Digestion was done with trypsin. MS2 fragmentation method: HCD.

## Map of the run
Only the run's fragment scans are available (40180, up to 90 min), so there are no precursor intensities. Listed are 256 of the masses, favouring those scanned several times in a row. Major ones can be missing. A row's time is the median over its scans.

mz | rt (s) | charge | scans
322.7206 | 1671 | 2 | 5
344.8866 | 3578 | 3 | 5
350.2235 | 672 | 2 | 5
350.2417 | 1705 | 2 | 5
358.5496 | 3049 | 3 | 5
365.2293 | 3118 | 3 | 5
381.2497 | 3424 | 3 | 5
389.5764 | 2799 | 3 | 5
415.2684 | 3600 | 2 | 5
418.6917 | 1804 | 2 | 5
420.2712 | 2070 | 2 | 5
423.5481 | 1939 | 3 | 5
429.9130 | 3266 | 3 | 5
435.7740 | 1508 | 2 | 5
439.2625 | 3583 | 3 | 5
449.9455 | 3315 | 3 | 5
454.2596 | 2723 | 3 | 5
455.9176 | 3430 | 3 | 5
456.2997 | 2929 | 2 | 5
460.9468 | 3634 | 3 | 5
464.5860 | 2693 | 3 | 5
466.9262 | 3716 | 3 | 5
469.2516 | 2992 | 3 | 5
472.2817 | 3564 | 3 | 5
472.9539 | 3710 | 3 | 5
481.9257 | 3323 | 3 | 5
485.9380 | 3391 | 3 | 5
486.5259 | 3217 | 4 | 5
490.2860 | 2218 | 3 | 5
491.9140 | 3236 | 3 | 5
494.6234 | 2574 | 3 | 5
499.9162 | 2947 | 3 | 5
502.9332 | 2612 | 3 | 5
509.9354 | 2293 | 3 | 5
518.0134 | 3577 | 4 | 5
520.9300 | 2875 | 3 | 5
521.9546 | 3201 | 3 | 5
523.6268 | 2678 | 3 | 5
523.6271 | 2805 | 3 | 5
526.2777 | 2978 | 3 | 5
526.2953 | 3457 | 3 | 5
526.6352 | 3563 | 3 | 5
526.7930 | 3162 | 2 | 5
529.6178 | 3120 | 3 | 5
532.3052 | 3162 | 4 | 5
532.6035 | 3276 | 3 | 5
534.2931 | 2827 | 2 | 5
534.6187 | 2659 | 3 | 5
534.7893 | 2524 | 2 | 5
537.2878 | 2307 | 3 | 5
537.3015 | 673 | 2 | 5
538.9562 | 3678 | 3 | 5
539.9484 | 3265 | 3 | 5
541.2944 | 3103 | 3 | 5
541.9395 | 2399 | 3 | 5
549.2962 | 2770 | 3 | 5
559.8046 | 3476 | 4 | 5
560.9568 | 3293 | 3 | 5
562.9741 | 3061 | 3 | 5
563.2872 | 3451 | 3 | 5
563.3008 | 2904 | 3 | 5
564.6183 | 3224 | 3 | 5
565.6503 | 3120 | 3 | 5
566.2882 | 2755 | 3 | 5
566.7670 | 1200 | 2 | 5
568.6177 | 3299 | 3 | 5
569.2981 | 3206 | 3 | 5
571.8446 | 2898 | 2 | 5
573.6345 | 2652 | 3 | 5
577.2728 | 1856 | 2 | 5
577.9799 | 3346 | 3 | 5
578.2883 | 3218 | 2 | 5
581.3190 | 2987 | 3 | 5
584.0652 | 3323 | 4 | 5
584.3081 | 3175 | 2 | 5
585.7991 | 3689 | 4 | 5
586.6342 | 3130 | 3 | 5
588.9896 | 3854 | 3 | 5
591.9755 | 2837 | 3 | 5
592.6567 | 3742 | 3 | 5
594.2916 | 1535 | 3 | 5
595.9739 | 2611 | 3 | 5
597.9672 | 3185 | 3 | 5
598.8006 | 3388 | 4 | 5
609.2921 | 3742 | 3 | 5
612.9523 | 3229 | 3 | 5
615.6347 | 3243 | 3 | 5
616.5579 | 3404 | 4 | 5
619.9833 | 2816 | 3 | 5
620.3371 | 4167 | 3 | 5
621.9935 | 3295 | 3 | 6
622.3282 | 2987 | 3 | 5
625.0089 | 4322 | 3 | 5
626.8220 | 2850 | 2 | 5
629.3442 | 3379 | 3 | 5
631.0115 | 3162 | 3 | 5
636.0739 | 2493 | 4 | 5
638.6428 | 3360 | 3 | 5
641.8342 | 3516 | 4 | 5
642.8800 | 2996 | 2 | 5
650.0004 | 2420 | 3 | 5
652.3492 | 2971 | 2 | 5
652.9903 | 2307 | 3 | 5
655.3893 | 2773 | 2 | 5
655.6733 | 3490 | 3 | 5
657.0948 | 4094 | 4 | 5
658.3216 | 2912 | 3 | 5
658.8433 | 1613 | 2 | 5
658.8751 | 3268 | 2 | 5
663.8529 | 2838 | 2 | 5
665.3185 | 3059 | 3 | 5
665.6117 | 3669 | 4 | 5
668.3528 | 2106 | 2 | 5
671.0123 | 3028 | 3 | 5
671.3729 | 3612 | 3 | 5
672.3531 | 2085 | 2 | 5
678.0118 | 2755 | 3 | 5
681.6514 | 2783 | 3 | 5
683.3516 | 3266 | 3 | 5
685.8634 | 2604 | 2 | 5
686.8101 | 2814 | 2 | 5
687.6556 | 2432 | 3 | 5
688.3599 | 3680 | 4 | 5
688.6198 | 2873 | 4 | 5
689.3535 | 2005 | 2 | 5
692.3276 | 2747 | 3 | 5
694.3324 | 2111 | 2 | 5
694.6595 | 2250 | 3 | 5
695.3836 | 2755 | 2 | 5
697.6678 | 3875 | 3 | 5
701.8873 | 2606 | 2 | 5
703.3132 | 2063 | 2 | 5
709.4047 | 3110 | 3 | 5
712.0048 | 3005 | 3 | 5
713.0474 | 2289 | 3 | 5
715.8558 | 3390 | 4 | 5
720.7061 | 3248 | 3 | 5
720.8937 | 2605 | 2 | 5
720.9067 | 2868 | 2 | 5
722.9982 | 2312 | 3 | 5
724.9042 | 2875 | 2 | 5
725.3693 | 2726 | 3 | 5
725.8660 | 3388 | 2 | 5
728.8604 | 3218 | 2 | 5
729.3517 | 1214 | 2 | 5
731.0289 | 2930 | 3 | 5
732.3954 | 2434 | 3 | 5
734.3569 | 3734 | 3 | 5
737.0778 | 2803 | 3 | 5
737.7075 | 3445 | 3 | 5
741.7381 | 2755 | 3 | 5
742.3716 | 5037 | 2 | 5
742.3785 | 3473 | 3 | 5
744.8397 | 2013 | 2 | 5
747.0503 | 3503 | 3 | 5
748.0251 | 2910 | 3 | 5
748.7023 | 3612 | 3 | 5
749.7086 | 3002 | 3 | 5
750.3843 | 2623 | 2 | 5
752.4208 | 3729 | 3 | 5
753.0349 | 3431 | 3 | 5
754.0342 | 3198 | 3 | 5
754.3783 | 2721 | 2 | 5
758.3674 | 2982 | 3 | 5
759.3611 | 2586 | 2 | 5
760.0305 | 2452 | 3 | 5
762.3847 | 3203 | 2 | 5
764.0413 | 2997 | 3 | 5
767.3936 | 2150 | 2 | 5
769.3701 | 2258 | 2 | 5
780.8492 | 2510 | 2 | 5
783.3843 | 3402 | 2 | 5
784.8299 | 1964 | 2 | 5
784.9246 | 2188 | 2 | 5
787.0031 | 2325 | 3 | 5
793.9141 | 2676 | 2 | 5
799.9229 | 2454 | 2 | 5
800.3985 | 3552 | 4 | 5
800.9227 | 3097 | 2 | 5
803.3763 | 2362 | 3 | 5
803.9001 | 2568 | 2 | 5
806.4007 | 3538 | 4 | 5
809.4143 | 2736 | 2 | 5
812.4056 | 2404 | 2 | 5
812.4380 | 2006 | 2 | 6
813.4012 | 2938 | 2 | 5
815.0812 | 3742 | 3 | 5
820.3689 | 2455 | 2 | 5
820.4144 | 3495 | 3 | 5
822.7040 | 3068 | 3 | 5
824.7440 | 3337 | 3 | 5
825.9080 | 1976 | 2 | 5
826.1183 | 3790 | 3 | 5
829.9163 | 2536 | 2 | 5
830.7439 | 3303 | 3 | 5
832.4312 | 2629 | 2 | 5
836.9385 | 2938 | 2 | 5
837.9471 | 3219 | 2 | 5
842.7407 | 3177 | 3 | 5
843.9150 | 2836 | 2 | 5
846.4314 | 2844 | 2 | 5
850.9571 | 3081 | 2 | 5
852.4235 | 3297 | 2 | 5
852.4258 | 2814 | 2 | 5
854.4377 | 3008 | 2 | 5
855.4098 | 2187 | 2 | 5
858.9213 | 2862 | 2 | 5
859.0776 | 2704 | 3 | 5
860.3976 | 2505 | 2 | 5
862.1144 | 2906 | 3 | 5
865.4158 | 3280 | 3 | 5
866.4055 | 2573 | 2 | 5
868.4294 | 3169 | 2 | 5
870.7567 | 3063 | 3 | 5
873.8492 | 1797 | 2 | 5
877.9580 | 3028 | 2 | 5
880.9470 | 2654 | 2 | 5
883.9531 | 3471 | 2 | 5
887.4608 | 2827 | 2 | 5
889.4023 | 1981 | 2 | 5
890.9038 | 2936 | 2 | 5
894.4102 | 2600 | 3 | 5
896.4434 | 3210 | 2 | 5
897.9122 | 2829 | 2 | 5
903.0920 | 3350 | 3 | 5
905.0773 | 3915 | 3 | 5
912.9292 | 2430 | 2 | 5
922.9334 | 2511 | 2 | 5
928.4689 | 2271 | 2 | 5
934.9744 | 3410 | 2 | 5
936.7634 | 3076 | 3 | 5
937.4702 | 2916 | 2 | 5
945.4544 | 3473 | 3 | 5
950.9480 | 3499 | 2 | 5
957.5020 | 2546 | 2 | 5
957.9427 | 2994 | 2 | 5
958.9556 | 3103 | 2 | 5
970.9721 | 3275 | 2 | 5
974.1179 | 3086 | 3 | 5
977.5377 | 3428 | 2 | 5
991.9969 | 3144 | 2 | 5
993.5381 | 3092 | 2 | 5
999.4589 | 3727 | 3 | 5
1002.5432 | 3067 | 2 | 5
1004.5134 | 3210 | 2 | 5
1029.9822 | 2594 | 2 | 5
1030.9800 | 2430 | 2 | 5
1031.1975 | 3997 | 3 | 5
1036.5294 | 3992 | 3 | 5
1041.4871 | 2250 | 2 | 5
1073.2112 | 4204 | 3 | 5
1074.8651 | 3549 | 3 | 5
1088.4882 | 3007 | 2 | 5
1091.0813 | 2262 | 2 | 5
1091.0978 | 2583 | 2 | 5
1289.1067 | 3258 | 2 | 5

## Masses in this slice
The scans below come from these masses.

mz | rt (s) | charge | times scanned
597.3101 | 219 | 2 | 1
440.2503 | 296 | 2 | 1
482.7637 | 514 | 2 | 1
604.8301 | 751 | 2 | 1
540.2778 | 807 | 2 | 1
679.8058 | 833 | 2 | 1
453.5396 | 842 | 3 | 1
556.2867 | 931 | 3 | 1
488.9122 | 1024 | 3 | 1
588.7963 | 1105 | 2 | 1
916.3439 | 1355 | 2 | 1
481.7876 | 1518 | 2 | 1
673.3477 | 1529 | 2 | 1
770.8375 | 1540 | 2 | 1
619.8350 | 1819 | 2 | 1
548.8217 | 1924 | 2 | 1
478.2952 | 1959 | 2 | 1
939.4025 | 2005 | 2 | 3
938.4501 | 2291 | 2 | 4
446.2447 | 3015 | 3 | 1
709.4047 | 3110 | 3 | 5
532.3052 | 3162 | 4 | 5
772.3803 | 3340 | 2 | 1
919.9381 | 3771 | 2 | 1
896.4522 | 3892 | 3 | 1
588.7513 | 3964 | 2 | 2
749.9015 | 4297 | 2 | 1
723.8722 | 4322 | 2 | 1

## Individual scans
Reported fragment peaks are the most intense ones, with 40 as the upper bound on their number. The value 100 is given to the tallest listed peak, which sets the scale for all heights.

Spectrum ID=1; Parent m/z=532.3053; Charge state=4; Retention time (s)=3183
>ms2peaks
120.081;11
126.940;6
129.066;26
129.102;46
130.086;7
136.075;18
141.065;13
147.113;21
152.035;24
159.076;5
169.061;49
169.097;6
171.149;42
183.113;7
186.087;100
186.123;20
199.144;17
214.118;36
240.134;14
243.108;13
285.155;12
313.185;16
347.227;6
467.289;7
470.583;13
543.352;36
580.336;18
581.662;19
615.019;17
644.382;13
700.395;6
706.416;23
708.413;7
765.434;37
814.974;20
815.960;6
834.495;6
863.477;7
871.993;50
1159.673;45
Fragment ions: 147.113 y1 +K | 347.227 y3 +TV | 543.352 y5 +PV | 706.416 y6 +Y | 834.495 y7 +K | 467.289 y8++ +V | 1159.673 y10 +PE | 580.336 y10++ | 644.382 y11++ +K | 708.413 y12++ +Q | 765.434 y13++ +N | 814.974 y14++ +V | 871.993 y15++ +N | 581.662 y15+++ | 186.087 b2 +GQ | 285.155 b3 +V | 129.102 y1-H2O | 130.086 y1-NH3 | 863.477 y15-NH3++ | 169.061 b2-NH3 | 171.149 VV-CO internal | 186.123 VN-CO internal | 199.144 VV internal | 214.118 VN internal | 243.108 NQ internal | 313.185 VVN internal | 136.075 imm. Y
Proposed peptide: GQVVNVNQKPEVKYPVTVK, almost certain

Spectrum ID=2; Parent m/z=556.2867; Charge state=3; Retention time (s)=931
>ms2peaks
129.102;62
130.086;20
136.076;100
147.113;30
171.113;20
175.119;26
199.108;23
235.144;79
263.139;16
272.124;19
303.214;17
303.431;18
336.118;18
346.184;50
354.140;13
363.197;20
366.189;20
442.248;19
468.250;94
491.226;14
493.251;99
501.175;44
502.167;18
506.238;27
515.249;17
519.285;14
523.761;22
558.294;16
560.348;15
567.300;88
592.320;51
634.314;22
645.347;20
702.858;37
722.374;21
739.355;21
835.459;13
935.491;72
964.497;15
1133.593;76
Fragment ions: 175.119 y1 +R | 303.214 y2 +K | 560.348 y4 +KE | 935.491 y7 +PYD | 468.250 y7++ | 1133.593 y9 +PT | 567.300 y9++ | 645.347 y11++ +GV | 702.858 y12++ +D | 263.139 b2 +VY | 558.294 y9-H2O++ | 235.144 a2 | 171.113 PT-CO internal | 199.108 PT internal | 272.124 DGV internal | 336.118 YDG internal | 136.076 imm. Y
Proposed peptide: VYDGVPTPYDKEKR, almost certain
Probably co-isolated: EGANM(+15.99)VFGGGR (2+), giving 346.184 y4 | 493.251 y5 | 592.320 y6 | 739.355 y7

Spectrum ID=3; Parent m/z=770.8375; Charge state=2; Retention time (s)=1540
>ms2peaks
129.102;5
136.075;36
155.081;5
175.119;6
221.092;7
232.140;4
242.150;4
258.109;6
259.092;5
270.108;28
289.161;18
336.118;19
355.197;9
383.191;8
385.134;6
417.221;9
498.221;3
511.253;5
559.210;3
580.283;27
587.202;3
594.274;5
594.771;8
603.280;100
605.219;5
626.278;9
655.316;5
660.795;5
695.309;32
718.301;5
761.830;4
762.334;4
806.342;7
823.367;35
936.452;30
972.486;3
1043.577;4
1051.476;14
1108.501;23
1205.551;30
Fragment ions: 175.119 y1 +R | 232.140 y2 +G | 289.161 y3 +G | 417.221 y4 +Q | 580.283 y5 +Y | 695.309 y6 +D | 823.367 y7 +Q | 936.452 y8 +L | 1051.476 y9 +D | 1108.501 y10 +G | 1205.551 y11 +P | 603.280 y11++ | 660.795 y12++ +D | 221.092 b2 +YG | 336.118 b3 +D | 605.219 b6 +PGD | 718.301 b7 +L | 806.342 y7-NH3 | 594.274 y11-H2O++ | 594.771 y11-NH3++ | 761.830 p-H2O++ | 155.081 PG internal | 242.150 LQ internal | 270.108 GDP internal | 383.191 PGDL internal | 385.134 DPGD internal | 511.253 PGDLQ internal | 626.278 PGDLQD internal | 136.075 imm. Y | 762.334 p-H2O++ 13C
Proposed peptide: YGDPGDLQDYQGGR, almost certain

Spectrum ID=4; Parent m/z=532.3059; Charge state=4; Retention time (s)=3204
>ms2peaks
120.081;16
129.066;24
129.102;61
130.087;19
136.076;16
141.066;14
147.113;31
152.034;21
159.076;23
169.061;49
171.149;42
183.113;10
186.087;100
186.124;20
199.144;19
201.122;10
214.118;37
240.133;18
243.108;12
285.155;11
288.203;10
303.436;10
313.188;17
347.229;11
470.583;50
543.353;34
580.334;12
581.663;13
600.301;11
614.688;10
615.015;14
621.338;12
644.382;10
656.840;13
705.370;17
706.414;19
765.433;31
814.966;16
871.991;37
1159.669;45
The same precursor as scan 1 and at about the same time. The peaks in common include that scan's y6, y10, y10++, y11++, y13++, y14++, y15++ and y15+++.
Fragment ions: 147.113 y1 +K | 347.229 y3 +TV | 543.353 y5 +PV | 706.414 y6 +Y | 1159.669 y10 | 580.334 y10++ | 644.382 y11++ +K | 765.433 y13++ +NQ | 814.966 y14++ +V | 871.991 y15++ +N | 581.663 y15+++ | 614.688 y16+++ +V | 186.087 b2 +GQ | 285.155 b3 +V | 129.102 y1-H2O | 130.087 y1-NH3 | 169.061 b2-NH3 | 171.149 VV-CO internal | 183.113 VT-H2O internal | 186.124 VN-CO internal | 199.144 VV internal | 201.122 VT internal | 214.118 VN internal | 243.108 NQ internal | 313.188 VVN internal | 136.076 imm. Y
Proposed peptide: GQVVNVNQKPEVKYPVTVK, almost certain

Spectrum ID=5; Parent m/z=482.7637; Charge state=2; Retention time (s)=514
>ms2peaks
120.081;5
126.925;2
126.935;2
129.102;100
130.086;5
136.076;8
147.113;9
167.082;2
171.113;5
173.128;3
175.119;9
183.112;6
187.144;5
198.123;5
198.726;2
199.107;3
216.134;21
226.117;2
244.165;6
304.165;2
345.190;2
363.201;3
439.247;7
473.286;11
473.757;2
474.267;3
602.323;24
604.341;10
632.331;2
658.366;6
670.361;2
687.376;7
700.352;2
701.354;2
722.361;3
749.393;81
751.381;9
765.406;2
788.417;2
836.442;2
Fragment ions: 175.119 y1 +R | 473.286 y4 +NLA | 602.323 y5 +E | 749.393 y6 +F | 439.247 y7++ +K | 216.134 b2 +SK | 363.201 b3 +F | 198.123 b2-H2O | 199.107 b2-NH3 | 345.190 b3-H2O | 701.354 b6-H2O | 473.757 p-H2O++ | 120.081 imm. F
Proposed peptide: SKFENLAR, highly likely

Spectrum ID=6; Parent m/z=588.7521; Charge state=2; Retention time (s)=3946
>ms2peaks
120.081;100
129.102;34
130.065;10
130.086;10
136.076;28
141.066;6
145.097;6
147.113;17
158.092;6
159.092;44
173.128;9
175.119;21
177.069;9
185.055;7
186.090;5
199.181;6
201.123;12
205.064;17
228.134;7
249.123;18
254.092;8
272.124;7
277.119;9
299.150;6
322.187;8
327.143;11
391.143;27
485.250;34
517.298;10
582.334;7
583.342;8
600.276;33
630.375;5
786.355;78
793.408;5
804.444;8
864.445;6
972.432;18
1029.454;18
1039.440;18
Fragment ions: 175.119 y1 +R | 322.187 y2 +F | 485.250 y3 +Y | 600.276 y4 +D | 786.355 y5 +W | 972.432 y6 +W | 1029.454 y7 +G | 205.064 b2 +M(+15.99)G | 391.143 b3 +W | 158.092 y1-NH3 | 141.066 b2-CH4SO | 327.143 b3-CH4SO | 177.069 a2 | 120.081 imm. F | 136.076 imm. Y | 159.092 imm. W
Proposed peptide: M(+15.99)GWWDYFR, almost certain

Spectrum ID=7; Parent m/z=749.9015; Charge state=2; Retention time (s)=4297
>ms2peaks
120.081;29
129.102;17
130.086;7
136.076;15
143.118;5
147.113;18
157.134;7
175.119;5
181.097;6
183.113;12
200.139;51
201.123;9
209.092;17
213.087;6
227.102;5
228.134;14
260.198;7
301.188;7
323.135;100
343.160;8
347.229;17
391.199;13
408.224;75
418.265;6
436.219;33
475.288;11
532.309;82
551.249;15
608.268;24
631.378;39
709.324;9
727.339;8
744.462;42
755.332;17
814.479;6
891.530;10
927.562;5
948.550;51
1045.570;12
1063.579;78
Fragment ions: 147.113 y1 +K | 260.198 y2 +L | 347.229 y3 +S | 418.265 y4 +A | 475.288 y5 +G | 532.309 y6 +G | 631.378 y7 +V | 744.462 y8 +L | 891.530 y9 +F | 948.550 y10 +G | 1063.579 y11 +D | 209.092 b2 +(-17.03)-QP | 323.135 b3 +N | 436.219 b4 +I | 551.249 b5 +D | 608.268 b6 +G | 755.332 b7 +F | 129.102 y1-H2O | 130.086 y1-NH3 | 1045.570 y11-H2O | 181.097 a2 | 408.224 a4 | 727.339 a7 | 183.113 SL-H2O internal | 200.139 NI-CO internal | 201.123 SL internal | 228.134 NI internal | 343.160 NID internal | 120.081 imm. F
Proposed peptide: (-17.03)-QPNIDGFLVGGASLK, almost certain

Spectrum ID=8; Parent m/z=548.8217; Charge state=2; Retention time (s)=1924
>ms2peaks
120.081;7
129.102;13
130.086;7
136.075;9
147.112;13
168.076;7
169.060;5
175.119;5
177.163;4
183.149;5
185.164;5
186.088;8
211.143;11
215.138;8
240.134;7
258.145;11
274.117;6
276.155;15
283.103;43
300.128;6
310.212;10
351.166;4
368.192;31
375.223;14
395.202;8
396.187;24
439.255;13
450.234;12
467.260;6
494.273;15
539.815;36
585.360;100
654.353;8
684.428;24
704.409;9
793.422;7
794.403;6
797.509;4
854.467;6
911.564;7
Fragment ions: 147.112 y1 +K | 276.155 y2 +E | 375.223 y3 +V | 585.360 y5 +PL | 684.428 y6 +V | 797.509 y7 +L | 911.564 y8 +N | 186.088 b2 +QG | 300.128 b3 +N | 129.102 y1-H2O | 130.086 y1-NH3 | 258.145 y2-H2O | 168.076 b2-H2O | 169.060 b2-NH3 | 283.103 b3-NH3 | 395.202 b4-H2O | 396.187 b4-NH3 | 494.273 b5-H2O | 704.409 b7-H2O | 539.815 p-H2O++ | 183.149 PL-CO internal | 211.143 PL internal | 310.212 LVP internal | 439.255 PLVE internal
Proposed peptide: QGNLVPLVEK, almost certain

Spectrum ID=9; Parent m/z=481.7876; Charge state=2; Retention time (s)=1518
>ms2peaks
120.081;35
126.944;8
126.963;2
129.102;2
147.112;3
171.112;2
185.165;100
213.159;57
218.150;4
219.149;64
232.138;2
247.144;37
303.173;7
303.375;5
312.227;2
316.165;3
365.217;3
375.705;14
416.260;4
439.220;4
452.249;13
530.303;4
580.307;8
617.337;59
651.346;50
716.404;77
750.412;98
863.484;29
Fragment ions: 147.112 y1 +K | 218.150 y2 +A | 365.217 y3 +F | 452.249 y4 +S | 580.307 y5 +Q | 651.346 y6 +A | 750.412 y7 +V | 375.705 y7++ | 213.159 b2 +VL | 312.227 b3 +V | 129.102 y1-H2O | 185.165 a2 | 171.112 VA internal | 120.081 imm. F
Proposed peptide: VLVAQSFAK, almost certain
Probably co-isolated: VFVSNIAGR (2+), giving 232.138 y2 | 247.144 b2 | 416.260 y4 | 530.303 y5 | 617.337 y6 | 716.404 y7

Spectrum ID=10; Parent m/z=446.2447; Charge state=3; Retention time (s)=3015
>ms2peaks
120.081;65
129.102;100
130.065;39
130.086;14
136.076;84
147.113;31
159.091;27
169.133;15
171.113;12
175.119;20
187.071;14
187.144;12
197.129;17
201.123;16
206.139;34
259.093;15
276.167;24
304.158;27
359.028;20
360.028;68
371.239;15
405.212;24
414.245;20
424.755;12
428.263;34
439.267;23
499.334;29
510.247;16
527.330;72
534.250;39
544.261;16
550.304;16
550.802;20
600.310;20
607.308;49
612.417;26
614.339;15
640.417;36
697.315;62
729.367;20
Fragment ions: none made
Proposed peptide: no reliable match

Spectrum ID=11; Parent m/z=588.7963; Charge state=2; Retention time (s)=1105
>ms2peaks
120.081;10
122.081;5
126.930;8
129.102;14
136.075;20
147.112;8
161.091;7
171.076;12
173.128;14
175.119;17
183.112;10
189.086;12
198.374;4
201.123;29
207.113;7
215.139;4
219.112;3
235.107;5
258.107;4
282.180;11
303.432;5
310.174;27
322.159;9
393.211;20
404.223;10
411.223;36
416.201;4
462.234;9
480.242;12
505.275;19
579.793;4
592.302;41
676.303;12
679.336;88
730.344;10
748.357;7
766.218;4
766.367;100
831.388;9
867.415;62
Fragment ions: 175.119 y1 +R | 404.223 y3 +TQ | 505.275 y4 +T | 592.302 y5 +S | 679.336 y6 +S | 766.367 y7 +S | 867.415 y8 +T | 310.174 b3 +(-17.03)-QVV | 411.223 b4 +T | 748.357 y7-H2O | 393.211 b4-H2O | 480.242 b5-H2O | 183.112 a2 | 282.180 a3 | 579.793 p-H2O++ | 161.091 TS-CO internal | 171.076 TS-H2O internal | 173.128 VT-CO internal | 189.086 TS internal | 201.123 VT internal
Proposed peptide: (-17.03)-QVVTSSSTTQR, almost certain

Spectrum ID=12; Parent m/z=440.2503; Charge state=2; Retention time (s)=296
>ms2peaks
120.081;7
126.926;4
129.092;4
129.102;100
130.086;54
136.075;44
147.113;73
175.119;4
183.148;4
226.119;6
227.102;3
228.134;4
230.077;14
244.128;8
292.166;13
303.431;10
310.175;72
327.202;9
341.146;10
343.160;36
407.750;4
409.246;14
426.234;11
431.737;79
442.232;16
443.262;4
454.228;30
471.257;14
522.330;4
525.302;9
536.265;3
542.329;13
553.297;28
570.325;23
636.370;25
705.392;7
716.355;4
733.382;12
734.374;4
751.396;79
Fragment ions: 147.113 y1 +K | 310.175 y2 +Y | 409.246 y3 +V | 522.330 y4 +L | 636.370 y5 +N | 751.396 y6 +D | 244.128 b2 +KD | 471.257 b4 +NL | 570.325 b5 +V | 733.382 b6 +Y | 129.102 y1-H2O | 130.086 y1-NH3 | 292.166 y2-H2O | 734.374 y6-NH3 | 226.119 b2-H2O | 227.102 b2-NH3 | 341.146 b3-NH3 | 454.228 b4-NH3 | 553.297 b5-NH3 | 716.355 b6-NH3 | 443.262 a4 | 542.329 a5 | 705.392 a6 | 431.737 p-NH3++ | 228.134 NL internal | 230.077 DN internal | 327.202 NLV internal | 343.160 DNL internal | 442.232 DNLV internal | 136.075 imm. Y
Proposed peptide: KDNLVYK, almost certain

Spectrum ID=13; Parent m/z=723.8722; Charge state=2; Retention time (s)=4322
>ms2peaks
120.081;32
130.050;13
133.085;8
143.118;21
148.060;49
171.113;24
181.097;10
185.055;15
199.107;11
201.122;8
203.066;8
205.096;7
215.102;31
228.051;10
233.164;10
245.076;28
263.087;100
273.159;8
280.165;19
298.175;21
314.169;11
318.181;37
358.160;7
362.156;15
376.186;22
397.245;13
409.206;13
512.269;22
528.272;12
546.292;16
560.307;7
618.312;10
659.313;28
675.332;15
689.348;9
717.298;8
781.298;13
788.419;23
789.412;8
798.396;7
Fragment ions: 148.060 y1 +E | 263.087 y2 +D | 362.156 y3 +V | 171.113 b2 +AV | 318.181 b3 +F | 546.292 b5 +ID | 788.419 b7 +LE | 130.050 y1-H2O | 245.076 y2-H2O | 143.118 a2 | 181.097 PT-H2O internal | 199.107 PT internal | 201.122 TV internal | 215.102 VD internal | 280.165 PTV-H2O internal | 298.175 PTV internal | 314.169 VVD internal | 358.160 DLE internal | 376.186 FID internal | 397.245 PTVV internal | 512.269 PTVVD internal | 120.081 imm. F
Proposed peptide: AVFIDLEPTVVDE, almost certain

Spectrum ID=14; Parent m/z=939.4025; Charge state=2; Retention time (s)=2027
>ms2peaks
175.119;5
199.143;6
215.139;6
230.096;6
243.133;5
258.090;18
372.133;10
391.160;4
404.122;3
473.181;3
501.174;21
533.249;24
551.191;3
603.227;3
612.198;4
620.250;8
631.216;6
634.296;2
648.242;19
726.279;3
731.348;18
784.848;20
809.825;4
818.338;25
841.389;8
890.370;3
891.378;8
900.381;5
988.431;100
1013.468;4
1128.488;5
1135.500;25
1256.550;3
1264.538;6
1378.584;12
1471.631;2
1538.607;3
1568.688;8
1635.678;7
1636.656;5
Fragment ions: 175.119 y1 +R | 533.249 y4 +PC(+57.02)T | 634.296 y5 +T | 731.348 y6 +P | 891.378 y7 +C(+57.02) | 988.431 y8 +P | 1135.500 y9 +F | 1264.538 y10 +E | 1378.584 y11 +N | 1538.607 y12 +C(+57.02) | 1635.678 y13 +P | 818.338 y13++ | 243.133 b2 +IE | 890.370 b7 | 809.825 y13-NH3++ | 726.279 b6-NH3 | 215.139 a2 | 230.096 PC(+57.02)-CO internal | 258.090 PC(+57.02) internal | 372.133 PC(+57.02)N internal | 391.160 NEF internal | 404.122 C(+57.02)NE internal | 501.174 EPC(+57.02)N internal | 551.191 C(+57.02)NEF internal | 648.242 PC(+57.02)NEF internal
Proposed peptide: IEPC(+57.02)NEFPC(+57.02)PTPC(+57.02)TR, almost certain

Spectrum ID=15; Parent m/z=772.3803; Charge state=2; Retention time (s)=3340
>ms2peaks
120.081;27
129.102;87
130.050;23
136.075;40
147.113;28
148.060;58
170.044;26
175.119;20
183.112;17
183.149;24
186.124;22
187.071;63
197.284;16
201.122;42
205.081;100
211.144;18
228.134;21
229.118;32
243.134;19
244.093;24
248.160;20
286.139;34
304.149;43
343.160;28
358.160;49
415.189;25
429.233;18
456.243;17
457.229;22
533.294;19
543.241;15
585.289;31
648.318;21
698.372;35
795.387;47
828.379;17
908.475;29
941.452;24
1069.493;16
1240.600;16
Fragment ions: 148.060 y1 +E | 205.081 y2 +G | 304.149 y3 +V | 243.134 b2 +LE | 358.160 b3 +D | 457.229 b4 +V | 585.289 b5 +Q | 698.372 b6 +I | 941.452 b8 +QD | 1240.600 b11 +LGE | 130.050 y1-H2O | 187.071 y2-H2O | 286.139 y3-H2O | 828.379 y8-H2O | 429.233 a4 | 201.122 DL-CO internal | 228.134 VQ internal | 229.118 DL internal | 244.093 QD internal | 343.160 DVQ internal | 456.243 DVQI internal
Proposed peptide: LEDVQIQDLGEVGE, almost certain

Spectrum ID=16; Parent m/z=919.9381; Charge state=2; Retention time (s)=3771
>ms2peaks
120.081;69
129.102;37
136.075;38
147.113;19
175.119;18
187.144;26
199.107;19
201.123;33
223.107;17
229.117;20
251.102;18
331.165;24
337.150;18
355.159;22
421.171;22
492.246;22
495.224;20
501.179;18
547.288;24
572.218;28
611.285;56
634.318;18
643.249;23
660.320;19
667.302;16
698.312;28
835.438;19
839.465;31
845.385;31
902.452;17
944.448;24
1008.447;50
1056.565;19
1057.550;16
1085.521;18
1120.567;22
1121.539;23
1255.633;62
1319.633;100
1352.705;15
Fragment ions: 147.113 y1 +K | 611.285 y5 | 698.312 y6 +S | 845.385 y7 +F | 1008.447 y8 +Y | 1121.539 y9 +I | 1319.633 y11 +PT | 660.320 y11++ | 229.117 b2 +EV | 129.102 y1-H2O | 547.288 y5-CH4SO | 634.318 y6-CH4SO | 944.448 y8-CH4SO | 1255.633 y11-CH4SO | 355.159 b4-H2O | 201.123 a2 | 199.107 PT internal | 495.224 YFSP internal | 120.081 imm. F | 136.075 imm. Y
Proposed peptide: EVSGFPTIYFSPM(+15.99)YGK, almost certain

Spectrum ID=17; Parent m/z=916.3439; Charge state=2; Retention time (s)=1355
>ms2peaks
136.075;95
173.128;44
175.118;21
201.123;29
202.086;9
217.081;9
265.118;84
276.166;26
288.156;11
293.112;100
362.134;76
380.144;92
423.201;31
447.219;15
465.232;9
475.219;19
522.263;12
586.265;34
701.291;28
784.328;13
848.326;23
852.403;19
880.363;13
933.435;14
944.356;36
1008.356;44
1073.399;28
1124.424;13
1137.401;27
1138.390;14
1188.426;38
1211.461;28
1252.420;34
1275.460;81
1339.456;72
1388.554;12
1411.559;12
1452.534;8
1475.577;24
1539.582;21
Fragment ions: 175.118 y1 +R | 276.166 y2 +T | 423.201 y3 +M(+15.99) | 586.265 y4 +Y | 701.291 y5 +D | 848.326 y6 +M(+15.99) | 1008.356 y7 +C(+57.02) | 1137.401 y8 +E | 1252.420 y9 +D | 1339.456 y10 +S | 1452.534 y11 +L | 1539.582 y12 +S | 293.112 b2 +YE | 380.144 b3 +S | 522.263 y4-CH4SO | 784.328 y6-CH4SO | 944.356 y7-CH4SO | 1073.399 y8-CH4SO | 1188.426 y9-CH4SO | 1275.460 y10-CH4SO | 1475.577 y12-CH4SO | 362.134 b3-H2O | 475.219 b4-H2O | 265.118 a2 | 173.128 SL-CO internal | 201.123 SL internal | 217.081 ES internal | 288.156 SLS internal | 136.075 imm. Y
Proposed peptide: YESLSDEC(+57.02)M(+15.99)DYM(+15.99)TR, almost certain

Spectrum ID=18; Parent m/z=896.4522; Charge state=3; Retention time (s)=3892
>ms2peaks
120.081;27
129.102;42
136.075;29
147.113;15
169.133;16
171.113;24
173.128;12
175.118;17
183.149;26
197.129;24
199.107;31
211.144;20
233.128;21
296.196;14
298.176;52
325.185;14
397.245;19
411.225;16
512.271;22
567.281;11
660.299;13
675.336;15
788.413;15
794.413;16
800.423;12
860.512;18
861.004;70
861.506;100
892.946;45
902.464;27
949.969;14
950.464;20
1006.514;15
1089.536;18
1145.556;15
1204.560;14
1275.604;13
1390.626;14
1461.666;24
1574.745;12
Fragment ions: 147.113 y1 +K | 567.281 y5 | 794.413 y8 +GGI | 1089.536 y11 +TGH | 1204.560 y12 +D | 1275.604 y13 +A | 1390.626 y14 +D | 1461.666 y15 +A | 1574.745 y16 +I | 892.946 y18++ +PI | 949.969 y19++ +N | 1006.514 y20++ +L | 1145.556 y22++ +DY | 199.107 b2 +TP | 298.176 b3 +V | 397.245 b4 +V | 512.271 b5 +D | 675.336 b6 +Y | 788.413 b7 +L | 902.464 b8 +N | 129.102 y1-H2O | 171.113 a2 | 169.133 PV-CO internal | 183.149 PI-CO internal | 197.129 PV internal | 211.144 PI internal | 296.196 PVV internal | 325.185 LNP internal | 411.225 PVVD internal | 136.075 imm. Y | 950.464 y19++ 13C
Proposed peptide: TPVVDYLNPIIADADTGHGGITATM(+15.99)K with an M+1 precursor, more likely than not / TPVVDYLNPIIADADTGHGGLTATM(+15.99)K with an M+1 precursor, less likely
The I/L forms fit the peaks equally well.

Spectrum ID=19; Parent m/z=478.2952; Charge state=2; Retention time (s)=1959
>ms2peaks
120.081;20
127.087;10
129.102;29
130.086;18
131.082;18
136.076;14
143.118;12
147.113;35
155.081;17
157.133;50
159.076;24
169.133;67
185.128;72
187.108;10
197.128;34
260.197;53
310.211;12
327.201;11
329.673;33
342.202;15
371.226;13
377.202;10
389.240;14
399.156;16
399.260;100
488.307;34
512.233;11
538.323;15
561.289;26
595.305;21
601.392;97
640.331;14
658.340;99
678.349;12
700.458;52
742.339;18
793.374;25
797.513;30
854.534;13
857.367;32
Fragment ions: 147.113 y1 +K | 260.197 y2 +L | 389.240 y3 +E | 488.307 y4 +V | 601.392 y5 +I | 700.458 y6 +V | 797.513 y7 +P | 399.260 y7++ | 854.534 y8 +G | 159.076 b2 +TG | 129.102 y1-H2O | 130.086 y1-NH3 | 371.226 y3-H2O | 131.082 a2 | 127.087 GP-CO internal | 155.081 GP internal | 169.133 PV-CO internal | 197.128 PV internal | 310.211 PVI internal | 342.202 IVE internal | 538.323 PVIVE internal
Proposed peptide: TGPVIVELK, almost certain

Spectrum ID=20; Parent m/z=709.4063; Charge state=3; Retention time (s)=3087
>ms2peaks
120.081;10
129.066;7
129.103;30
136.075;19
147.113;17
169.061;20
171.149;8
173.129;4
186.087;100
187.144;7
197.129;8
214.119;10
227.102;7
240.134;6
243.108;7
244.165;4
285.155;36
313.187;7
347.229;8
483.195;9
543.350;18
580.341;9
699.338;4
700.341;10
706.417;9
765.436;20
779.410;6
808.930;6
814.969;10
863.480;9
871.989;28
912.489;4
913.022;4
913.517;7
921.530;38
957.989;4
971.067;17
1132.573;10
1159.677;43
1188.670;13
Same neutral mass as scan 4, in a different charge state, but 2 min earlier. Recurring here: scan 4's y3, y5, y6, y10, y10++, y13++, y14++ and y15++.
Fragment ions: 147.113 y1 +K | 347.229 y3 +TV | 543.350 y5 +PV | 706.417 y6 +Y | 1159.677 y10 | 580.341 y10++ | 765.436 y13++ +NQK | 814.969 y14++ +V | 871.989 y15++ +N | 921.530 y16++ +V | 971.067 y17++ +V | 186.087 b2 +GQ | 285.155 b3 +V | 129.103 y1-H2O | 863.480 y15-NH3++ | 913.022 y16-NH3++ | 169.061 b2-NH3 | 197.129 PV internal | 214.119 VN internal | 227.102 PE internal | 243.108 NQ internal | 313.187 VVN internal | 136.075 imm. Y | 913.517 y16-NH3++ 13C
Proposed peptide: GQVVNVNQKPEVKYPVTVK, almost certain

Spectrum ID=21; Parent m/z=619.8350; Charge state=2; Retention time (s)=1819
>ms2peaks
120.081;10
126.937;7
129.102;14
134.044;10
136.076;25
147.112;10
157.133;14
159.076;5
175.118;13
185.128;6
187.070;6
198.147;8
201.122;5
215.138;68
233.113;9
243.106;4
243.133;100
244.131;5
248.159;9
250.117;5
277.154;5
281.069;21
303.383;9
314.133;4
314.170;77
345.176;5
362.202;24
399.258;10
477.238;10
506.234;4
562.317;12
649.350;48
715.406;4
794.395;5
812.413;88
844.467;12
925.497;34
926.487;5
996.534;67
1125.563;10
Fragment ions: 147.112 y1 +K | 248.159 y2 +T | 362.202 y3 +N | 562.317 y5 +SI | 649.350 y6 +S | 812.413 y7 +Y | 925.497 y8 +L | 996.534 y9 +A | 243.133 b2 +LE | 314.170 b3 +A | 129.102 y1-H2O | 345.176 y3-NH3 | 794.395 y7-H2O | 215.138 a2 | 157.133 AL-CO internal | 185.128 AL internal | 201.122 SI internal | 277.154 LY internal | 136.076 imm. Y
Proposed peptide: LEALYSSINTK, almost certain

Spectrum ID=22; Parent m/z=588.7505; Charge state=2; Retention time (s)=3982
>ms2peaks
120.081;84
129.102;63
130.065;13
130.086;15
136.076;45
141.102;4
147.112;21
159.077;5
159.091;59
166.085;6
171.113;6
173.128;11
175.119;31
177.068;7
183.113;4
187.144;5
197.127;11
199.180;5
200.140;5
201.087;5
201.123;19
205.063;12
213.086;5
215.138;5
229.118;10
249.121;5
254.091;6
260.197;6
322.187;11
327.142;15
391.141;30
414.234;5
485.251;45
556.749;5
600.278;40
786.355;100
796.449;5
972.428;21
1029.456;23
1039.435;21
The same precursor as scan 6. Shared peaks include scan 6's b3, y1, y2, y3, y4, y5, y6 and y7.
Fragment ions: 175.119 y1 +R | 322.187 y2 +F | 485.251 y3 +Y | 600.278 y4 +D | 786.355 y5 +W | 972.428 y6 +W | 1029.456 y7 +G | 205.063 b2 +M(+15.99)G | 391.141 b3 +W | 327.142 b3-CH4SO | 177.068 a2 | 556.749 p-CH4SO++ | 120.081 imm. F | 136.076 imm. Y | 159.091 imm. W
Proposed peptide: M(+15.99)GWWDYFR, almost certain

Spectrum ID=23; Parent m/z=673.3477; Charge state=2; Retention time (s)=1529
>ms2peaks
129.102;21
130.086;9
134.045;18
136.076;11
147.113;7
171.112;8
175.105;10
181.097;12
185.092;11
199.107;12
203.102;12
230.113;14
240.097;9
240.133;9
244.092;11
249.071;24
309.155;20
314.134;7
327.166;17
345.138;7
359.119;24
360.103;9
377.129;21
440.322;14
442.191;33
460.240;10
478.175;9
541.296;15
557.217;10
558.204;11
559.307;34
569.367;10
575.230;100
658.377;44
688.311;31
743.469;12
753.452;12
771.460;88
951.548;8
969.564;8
Fragment ions: 134.045 y1 +D | 249.071 y2 +D | 377.129 y3 +Q | 478.175 y4 +T | 575.230 y5 +P | 688.311 y6 +L | 203.102 b2 +TT | 460.240 b4 +EK | 559.307 b5 +V | 658.377 b6 +V | 771.460 b7 +L | 969.564 b9 +PT | 359.119 y3-H2O | 360.103 y3-NH3 | 557.217 y5-H2O | 558.204 y5-NH3 | 185.092 b2-H2O | 314.134 b3-H2O | 541.296 b5-H2O | 753.452 b7-H2O | 951.548 b9-H2O | 175.105 a2 | 743.469 a7 | 171.112 PT-CO internal | 181.097 PT-H2O internal | 199.107 PT internal | 230.113 TQ internal | 244.092 QD internal | 309.155 PTQ-H2O internal | 327.166 PTQ internal | 345.138 TQD internal | 440.322 KVVL internal | 442.191 PTQD internal
Proposed peptide: TTEKVVLPTQDD, almost certain

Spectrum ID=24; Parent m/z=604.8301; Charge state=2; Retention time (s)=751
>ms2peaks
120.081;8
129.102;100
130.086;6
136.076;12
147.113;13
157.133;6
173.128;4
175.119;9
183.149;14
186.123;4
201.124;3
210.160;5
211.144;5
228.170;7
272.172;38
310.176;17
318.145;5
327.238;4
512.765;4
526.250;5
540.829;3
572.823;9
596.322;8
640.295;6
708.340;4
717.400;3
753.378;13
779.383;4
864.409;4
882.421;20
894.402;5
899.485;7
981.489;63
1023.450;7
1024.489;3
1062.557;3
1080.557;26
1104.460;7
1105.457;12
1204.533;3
Fragment ions: 147.113 y1 +K | 310.176 y2 +Y | 526.250 y4 +SE | 640.295 y5 +N | 753.378 y6 +L | 882.421 y7 +E | 981.489 y8 +V | 1080.557 y9 +V | 228.170 b2 +KV | 327.238 b3 +V | 899.485 b8 | 129.102 y1-H2O | 130.086 y1-NH3 | 864.409 y7-H2O | 210.160 b2-H2O | 211.144 b2-NH3 | 596.322 p-NH3++ | 136.076 imm. Y
Proposed peptide: KVVELNSEYK, almost certain

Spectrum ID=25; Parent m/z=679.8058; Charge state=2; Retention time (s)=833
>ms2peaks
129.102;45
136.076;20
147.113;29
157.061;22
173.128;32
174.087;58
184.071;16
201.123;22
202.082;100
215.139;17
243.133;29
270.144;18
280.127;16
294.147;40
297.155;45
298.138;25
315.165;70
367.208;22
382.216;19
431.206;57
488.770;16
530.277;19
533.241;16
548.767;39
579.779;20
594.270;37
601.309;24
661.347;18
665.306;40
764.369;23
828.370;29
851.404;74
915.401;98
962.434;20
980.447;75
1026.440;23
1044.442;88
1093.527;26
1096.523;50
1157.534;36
Fragment ions: 147.113 y1 +K | 294.147 y2 +M(+15.99) | 431.206 y3 +H | 594.270 y4 +Y | 665.306 y5 +A | 828.370 y6 +Y | 915.401 y7 +S | 1044.442 y8 +E | 1157.534 y9 +L | 202.082 b2 +NS | 315.165 b3 +L | 129.102 y1-H2O | 367.208 y3-CH4SO | 601.309 y5-CH4SO | 764.369 y6-CH4SO | 851.404 y7-CH4SO | 980.447 y8-CH4SO | 1026.440 y8-H2O | 1093.527 y9-CH4SO | 184.071 b2-H2O | 297.155 b3-H2O | 298.138 b3-NH3 | 174.087 a2 | 173.128 SL-CO internal | 201.123 SL internal | 215.139 LE-CO internal | 243.133 LE internal | 136.076 imm. Y
Proposed peptide: NSLESYAYHM(+15.99)K, almost certain

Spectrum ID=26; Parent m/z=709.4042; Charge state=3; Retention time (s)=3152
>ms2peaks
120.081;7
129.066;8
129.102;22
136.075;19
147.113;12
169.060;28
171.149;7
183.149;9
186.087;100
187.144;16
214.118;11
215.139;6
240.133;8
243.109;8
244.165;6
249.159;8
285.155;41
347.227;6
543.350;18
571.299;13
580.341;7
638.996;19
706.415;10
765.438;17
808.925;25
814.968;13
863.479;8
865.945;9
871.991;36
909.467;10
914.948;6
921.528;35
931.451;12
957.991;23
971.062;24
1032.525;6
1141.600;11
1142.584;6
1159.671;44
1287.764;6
The same neutral mass as scan 1, in a different charge state. Shared peaks include that scan's y3, y5, y6, y10, y10++, y13++, y14++ and y15++.
Fragment ions: 147.113 y1 +K | 347.227 y3 +TV | 543.350 y5 +PV | 706.415 y6 +Y | 1159.671 y10 | 580.341 y10++ | 1287.764 y11 +K | 765.438 y13++ +NQ | 814.968 y14++ +V | 871.991 y15++ +N | 921.528 y16++ +V | 971.062 y17++ +V | 186.087 b2 +GQ | 285.155 b3 +V | 129.102 y1-H2O | 215.139 y4-NH3++ | 863.479 y15-NH3++ | 169.060 b2-NH3 | 214.118 VN internal | 243.109 NQ internal | 136.075 imm. Y
Proposed peptide: GQVVNVNQKPEVKYPVTVK, almost certain

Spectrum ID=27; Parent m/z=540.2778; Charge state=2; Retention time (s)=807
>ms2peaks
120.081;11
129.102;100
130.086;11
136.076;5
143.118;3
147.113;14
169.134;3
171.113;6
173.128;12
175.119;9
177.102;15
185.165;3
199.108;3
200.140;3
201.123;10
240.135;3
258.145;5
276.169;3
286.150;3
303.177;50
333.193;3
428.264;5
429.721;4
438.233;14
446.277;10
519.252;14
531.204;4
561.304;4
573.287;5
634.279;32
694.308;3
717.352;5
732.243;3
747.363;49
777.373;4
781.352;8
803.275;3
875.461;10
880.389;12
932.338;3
Fragment ions: 175.119 y1 +R | 303.177 y2 +Q | 519.252 y4 +TD | 634.279 y5 +D | 747.363 y6 +L | 875.461 y7 +K | 438.233 y7++ | 333.193 b3 +GFK | 446.277 b4 +L | 561.304 b5 +D | 777.373 b7 +TD | 286.150 y2-NH3 | 429.721 y7-NH3++ | 428.264 b4-H2O | 177.102 a2 | 276.169 FK internal | 120.081 imm. F
Proposed peptide: GFKLDTDQR, almost certain

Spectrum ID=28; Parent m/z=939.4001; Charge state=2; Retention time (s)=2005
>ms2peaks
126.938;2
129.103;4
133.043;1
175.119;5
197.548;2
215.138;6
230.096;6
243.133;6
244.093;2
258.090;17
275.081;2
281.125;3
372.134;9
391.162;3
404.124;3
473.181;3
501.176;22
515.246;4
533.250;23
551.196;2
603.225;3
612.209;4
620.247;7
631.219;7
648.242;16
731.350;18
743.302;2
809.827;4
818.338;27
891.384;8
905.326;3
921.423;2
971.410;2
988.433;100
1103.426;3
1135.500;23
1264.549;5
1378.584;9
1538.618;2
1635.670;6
The same precursor as scan 14 and at about the same time. Shared peaks include scan 14's y7, y8, y9, y10, y11, y12, y13 and y13++.
Fragment ions: 175.119 y1 +R | 533.250 y4 +PC(+57.02)T | 731.350 y6 +PT | 891.384 y7 +C(+57.02) | 988.433 y8 +P | 1135.500 y9 +F | 1264.549 y10 +E | 1378.584 y11 +N | 1538.618 y12 +C(+57.02) | 1635.670 y13 +P | 818.338 y13++ | 243.133 b2 +IE | 743.302 b6 | 971.410 y8-NH3 | 809.827 y13-NH3++ | 215.138 a2 | 230.096 PC(+57.02)-CO internal | 244.093 NE internal | 258.090 PC(+57.02) internal | 275.081 C(+57.02)N internal | 372.134 PC(+57.02)N internal | 391.162 NEF internal | 404.124 C(+57.02)NE internal | 501.176 EPC(+57.02)N internal | 648.242 PC(+57.02)NEF internal | 133.043 imm. C(cam)
Proposed peptide: IEPC(+57.02)NEFPC(+57.02)PTPC(+57.02)TR, almost certain

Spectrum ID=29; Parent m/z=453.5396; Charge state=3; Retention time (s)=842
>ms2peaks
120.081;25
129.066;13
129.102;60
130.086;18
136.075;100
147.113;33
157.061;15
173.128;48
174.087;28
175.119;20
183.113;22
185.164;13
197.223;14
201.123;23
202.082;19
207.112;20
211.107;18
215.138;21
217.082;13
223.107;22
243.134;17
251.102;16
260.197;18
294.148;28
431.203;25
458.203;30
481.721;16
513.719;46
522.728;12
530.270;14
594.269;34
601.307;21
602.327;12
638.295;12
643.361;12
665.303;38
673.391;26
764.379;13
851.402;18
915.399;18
Same neutral mass as scan 25, in a different charge state and at about the same time. The peaks in common include scan 25's b2, y1, y2, y3, y4, y5 and y7.
Fragment ions: 147.113 y1 +K | 294.148 y2 +M(+15.99) | 431.203 y3 +H | 594.269 y4 +Y | 665.303 y5 +A | 915.399 y7 +SY | 458.203 y7++ | 522.728 y8++ +E | 202.082 b2 +NS | 129.102 y1-H2O | 130.086 y1-NH3 | 530.270 y4-CH4SO | 601.307 y5-CH4SO | 851.402 y7-CH4SO | 513.719 y8-H2O++ | 174.087 a2 | 173.128 SL-CO internal | 183.113 SL-H2O internal | 201.123 SL internal | 215.138 LE-CO internal | 217.082 ES internal | 223.107 SY-CO internal | 243.134 LE internal | 251.102 SY internal | 136.075 imm. Y
Proposed peptide: NSLESYAYHM(+15.99)K, almost certain

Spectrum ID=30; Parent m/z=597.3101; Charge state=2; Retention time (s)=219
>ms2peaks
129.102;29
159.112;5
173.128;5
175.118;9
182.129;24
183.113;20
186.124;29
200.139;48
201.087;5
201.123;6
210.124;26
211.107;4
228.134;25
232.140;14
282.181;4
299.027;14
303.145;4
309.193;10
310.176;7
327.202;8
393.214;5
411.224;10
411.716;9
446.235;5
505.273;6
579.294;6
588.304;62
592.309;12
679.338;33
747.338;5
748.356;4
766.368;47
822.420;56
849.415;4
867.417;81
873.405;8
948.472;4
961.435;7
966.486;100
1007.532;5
Against scan 11, this peptide measures about 17.03 Da heavier. The peaks in common include scan 11's y1, y4, y5, y6, y7 and y8. Shifted by that mass: that scan's b3 to 327.202.
Fragment ions: 175.118 y1 +R | 505.273 y4 +TTQ | 592.309 y5 +S | 679.338 y6 +S | 766.368 y7 +S | 867.417 y8 +T | 966.486 y9 +V | 228.134 b2 +QV | 327.202 b3 +V | 748.356 y7-H2O | 948.472 y9-H2O | 210.124 b2-H2O | 211.107 b2-NH3 | 309.193 b3-H2O | 310.176 b3-NH3 | 411.224 b4-NH3 | 200.139 a2 | 588.304 p-H2O++ | 173.128 VT-CO internal | 183.113 VT-H2O internal | 201.123 VT internal
Proposed peptide: QVVTSSSTTQR, almost certain

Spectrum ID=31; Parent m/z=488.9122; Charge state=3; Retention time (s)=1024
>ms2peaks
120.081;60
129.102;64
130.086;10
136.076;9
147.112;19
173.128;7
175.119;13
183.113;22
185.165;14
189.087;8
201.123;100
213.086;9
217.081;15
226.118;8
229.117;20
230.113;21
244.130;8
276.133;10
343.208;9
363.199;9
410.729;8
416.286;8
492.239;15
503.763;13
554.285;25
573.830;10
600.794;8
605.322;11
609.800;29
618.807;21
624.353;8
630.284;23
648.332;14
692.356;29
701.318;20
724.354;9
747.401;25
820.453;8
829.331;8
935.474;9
Fragment ions: 175.119 y1 +R | 363.199 y3 +TS | 492.239 y4 +E | 605.322 y5 +I | 692.356 y6 +S | 820.453 y7 +K | 410.729 y7++ | 935.474 y8 +D | 503.763 y9++ +A | 554.285 y10++ +T | 618.807 y11++ +E | 229.117 b2 +DL | 609.800 y11-H2O++ | 201.123 a2 | 189.087 TS internal | 244.130 DK internal
Proposed peptide: DLETADKSIETSR, almost certain

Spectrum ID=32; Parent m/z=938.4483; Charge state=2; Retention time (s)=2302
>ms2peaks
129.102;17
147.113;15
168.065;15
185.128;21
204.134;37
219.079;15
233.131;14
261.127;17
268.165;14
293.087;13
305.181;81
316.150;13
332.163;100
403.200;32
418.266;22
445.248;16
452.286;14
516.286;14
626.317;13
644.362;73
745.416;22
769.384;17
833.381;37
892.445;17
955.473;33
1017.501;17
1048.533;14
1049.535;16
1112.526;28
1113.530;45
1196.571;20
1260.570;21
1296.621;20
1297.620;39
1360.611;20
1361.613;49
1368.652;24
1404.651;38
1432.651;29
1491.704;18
Fragment ions: none made
Proposed peptide: none found

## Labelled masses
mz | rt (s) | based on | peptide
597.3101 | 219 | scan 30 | QVVTSSSTTQR
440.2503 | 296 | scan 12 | KDNLVYK
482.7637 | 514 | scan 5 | SKFENLAR
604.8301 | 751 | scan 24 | KVVELNSEYK
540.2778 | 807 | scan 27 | GFKLDTDQR
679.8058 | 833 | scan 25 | NSLESYAYHM(+15.99)K
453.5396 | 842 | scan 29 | NSLESYAYHM(+15.99)K
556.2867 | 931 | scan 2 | VYDGVPTPYDKEKR
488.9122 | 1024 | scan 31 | DLETADKSIETSR
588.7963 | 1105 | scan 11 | (-17.03)-QVVTSSSTTQR
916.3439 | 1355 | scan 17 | YESLSDEC(+57.02)M(+15.99)DYM(+15.99)TR
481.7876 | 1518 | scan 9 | VLVAQSFAK
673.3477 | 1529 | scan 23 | TTEKVVLPTQDD
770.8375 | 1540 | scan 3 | YGDPGDLQDYQGGR
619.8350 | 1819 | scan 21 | LEALYSSINTK
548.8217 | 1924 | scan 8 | QGNLVPLVEK
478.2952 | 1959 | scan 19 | TGPVIVELK
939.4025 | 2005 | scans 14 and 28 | IEPC(+57.02)NEFPC(+57.02)PTPC(+57.02)TR
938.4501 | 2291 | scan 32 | unknown
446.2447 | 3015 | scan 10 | unknown
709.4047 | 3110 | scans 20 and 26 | GQVVNVNQKPEVKYPVTVK
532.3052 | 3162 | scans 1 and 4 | GQVVNVNQKPEVKYPVTVK
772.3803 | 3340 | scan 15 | LEDVQIQDLGEVGE
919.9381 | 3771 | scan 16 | EVSGFPTIYFSPM(+15.99)YGK
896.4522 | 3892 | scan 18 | TPVVDYLNPIIADADTGHGGITATM(+15.99)K with an M+1 precursor (I or L uncertain)
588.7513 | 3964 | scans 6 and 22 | M(+15.99)GWWDYFR
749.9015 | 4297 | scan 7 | (-17.03)-QPNIDGFLVGGASLK
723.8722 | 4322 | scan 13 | AVFIDLEPTVVDE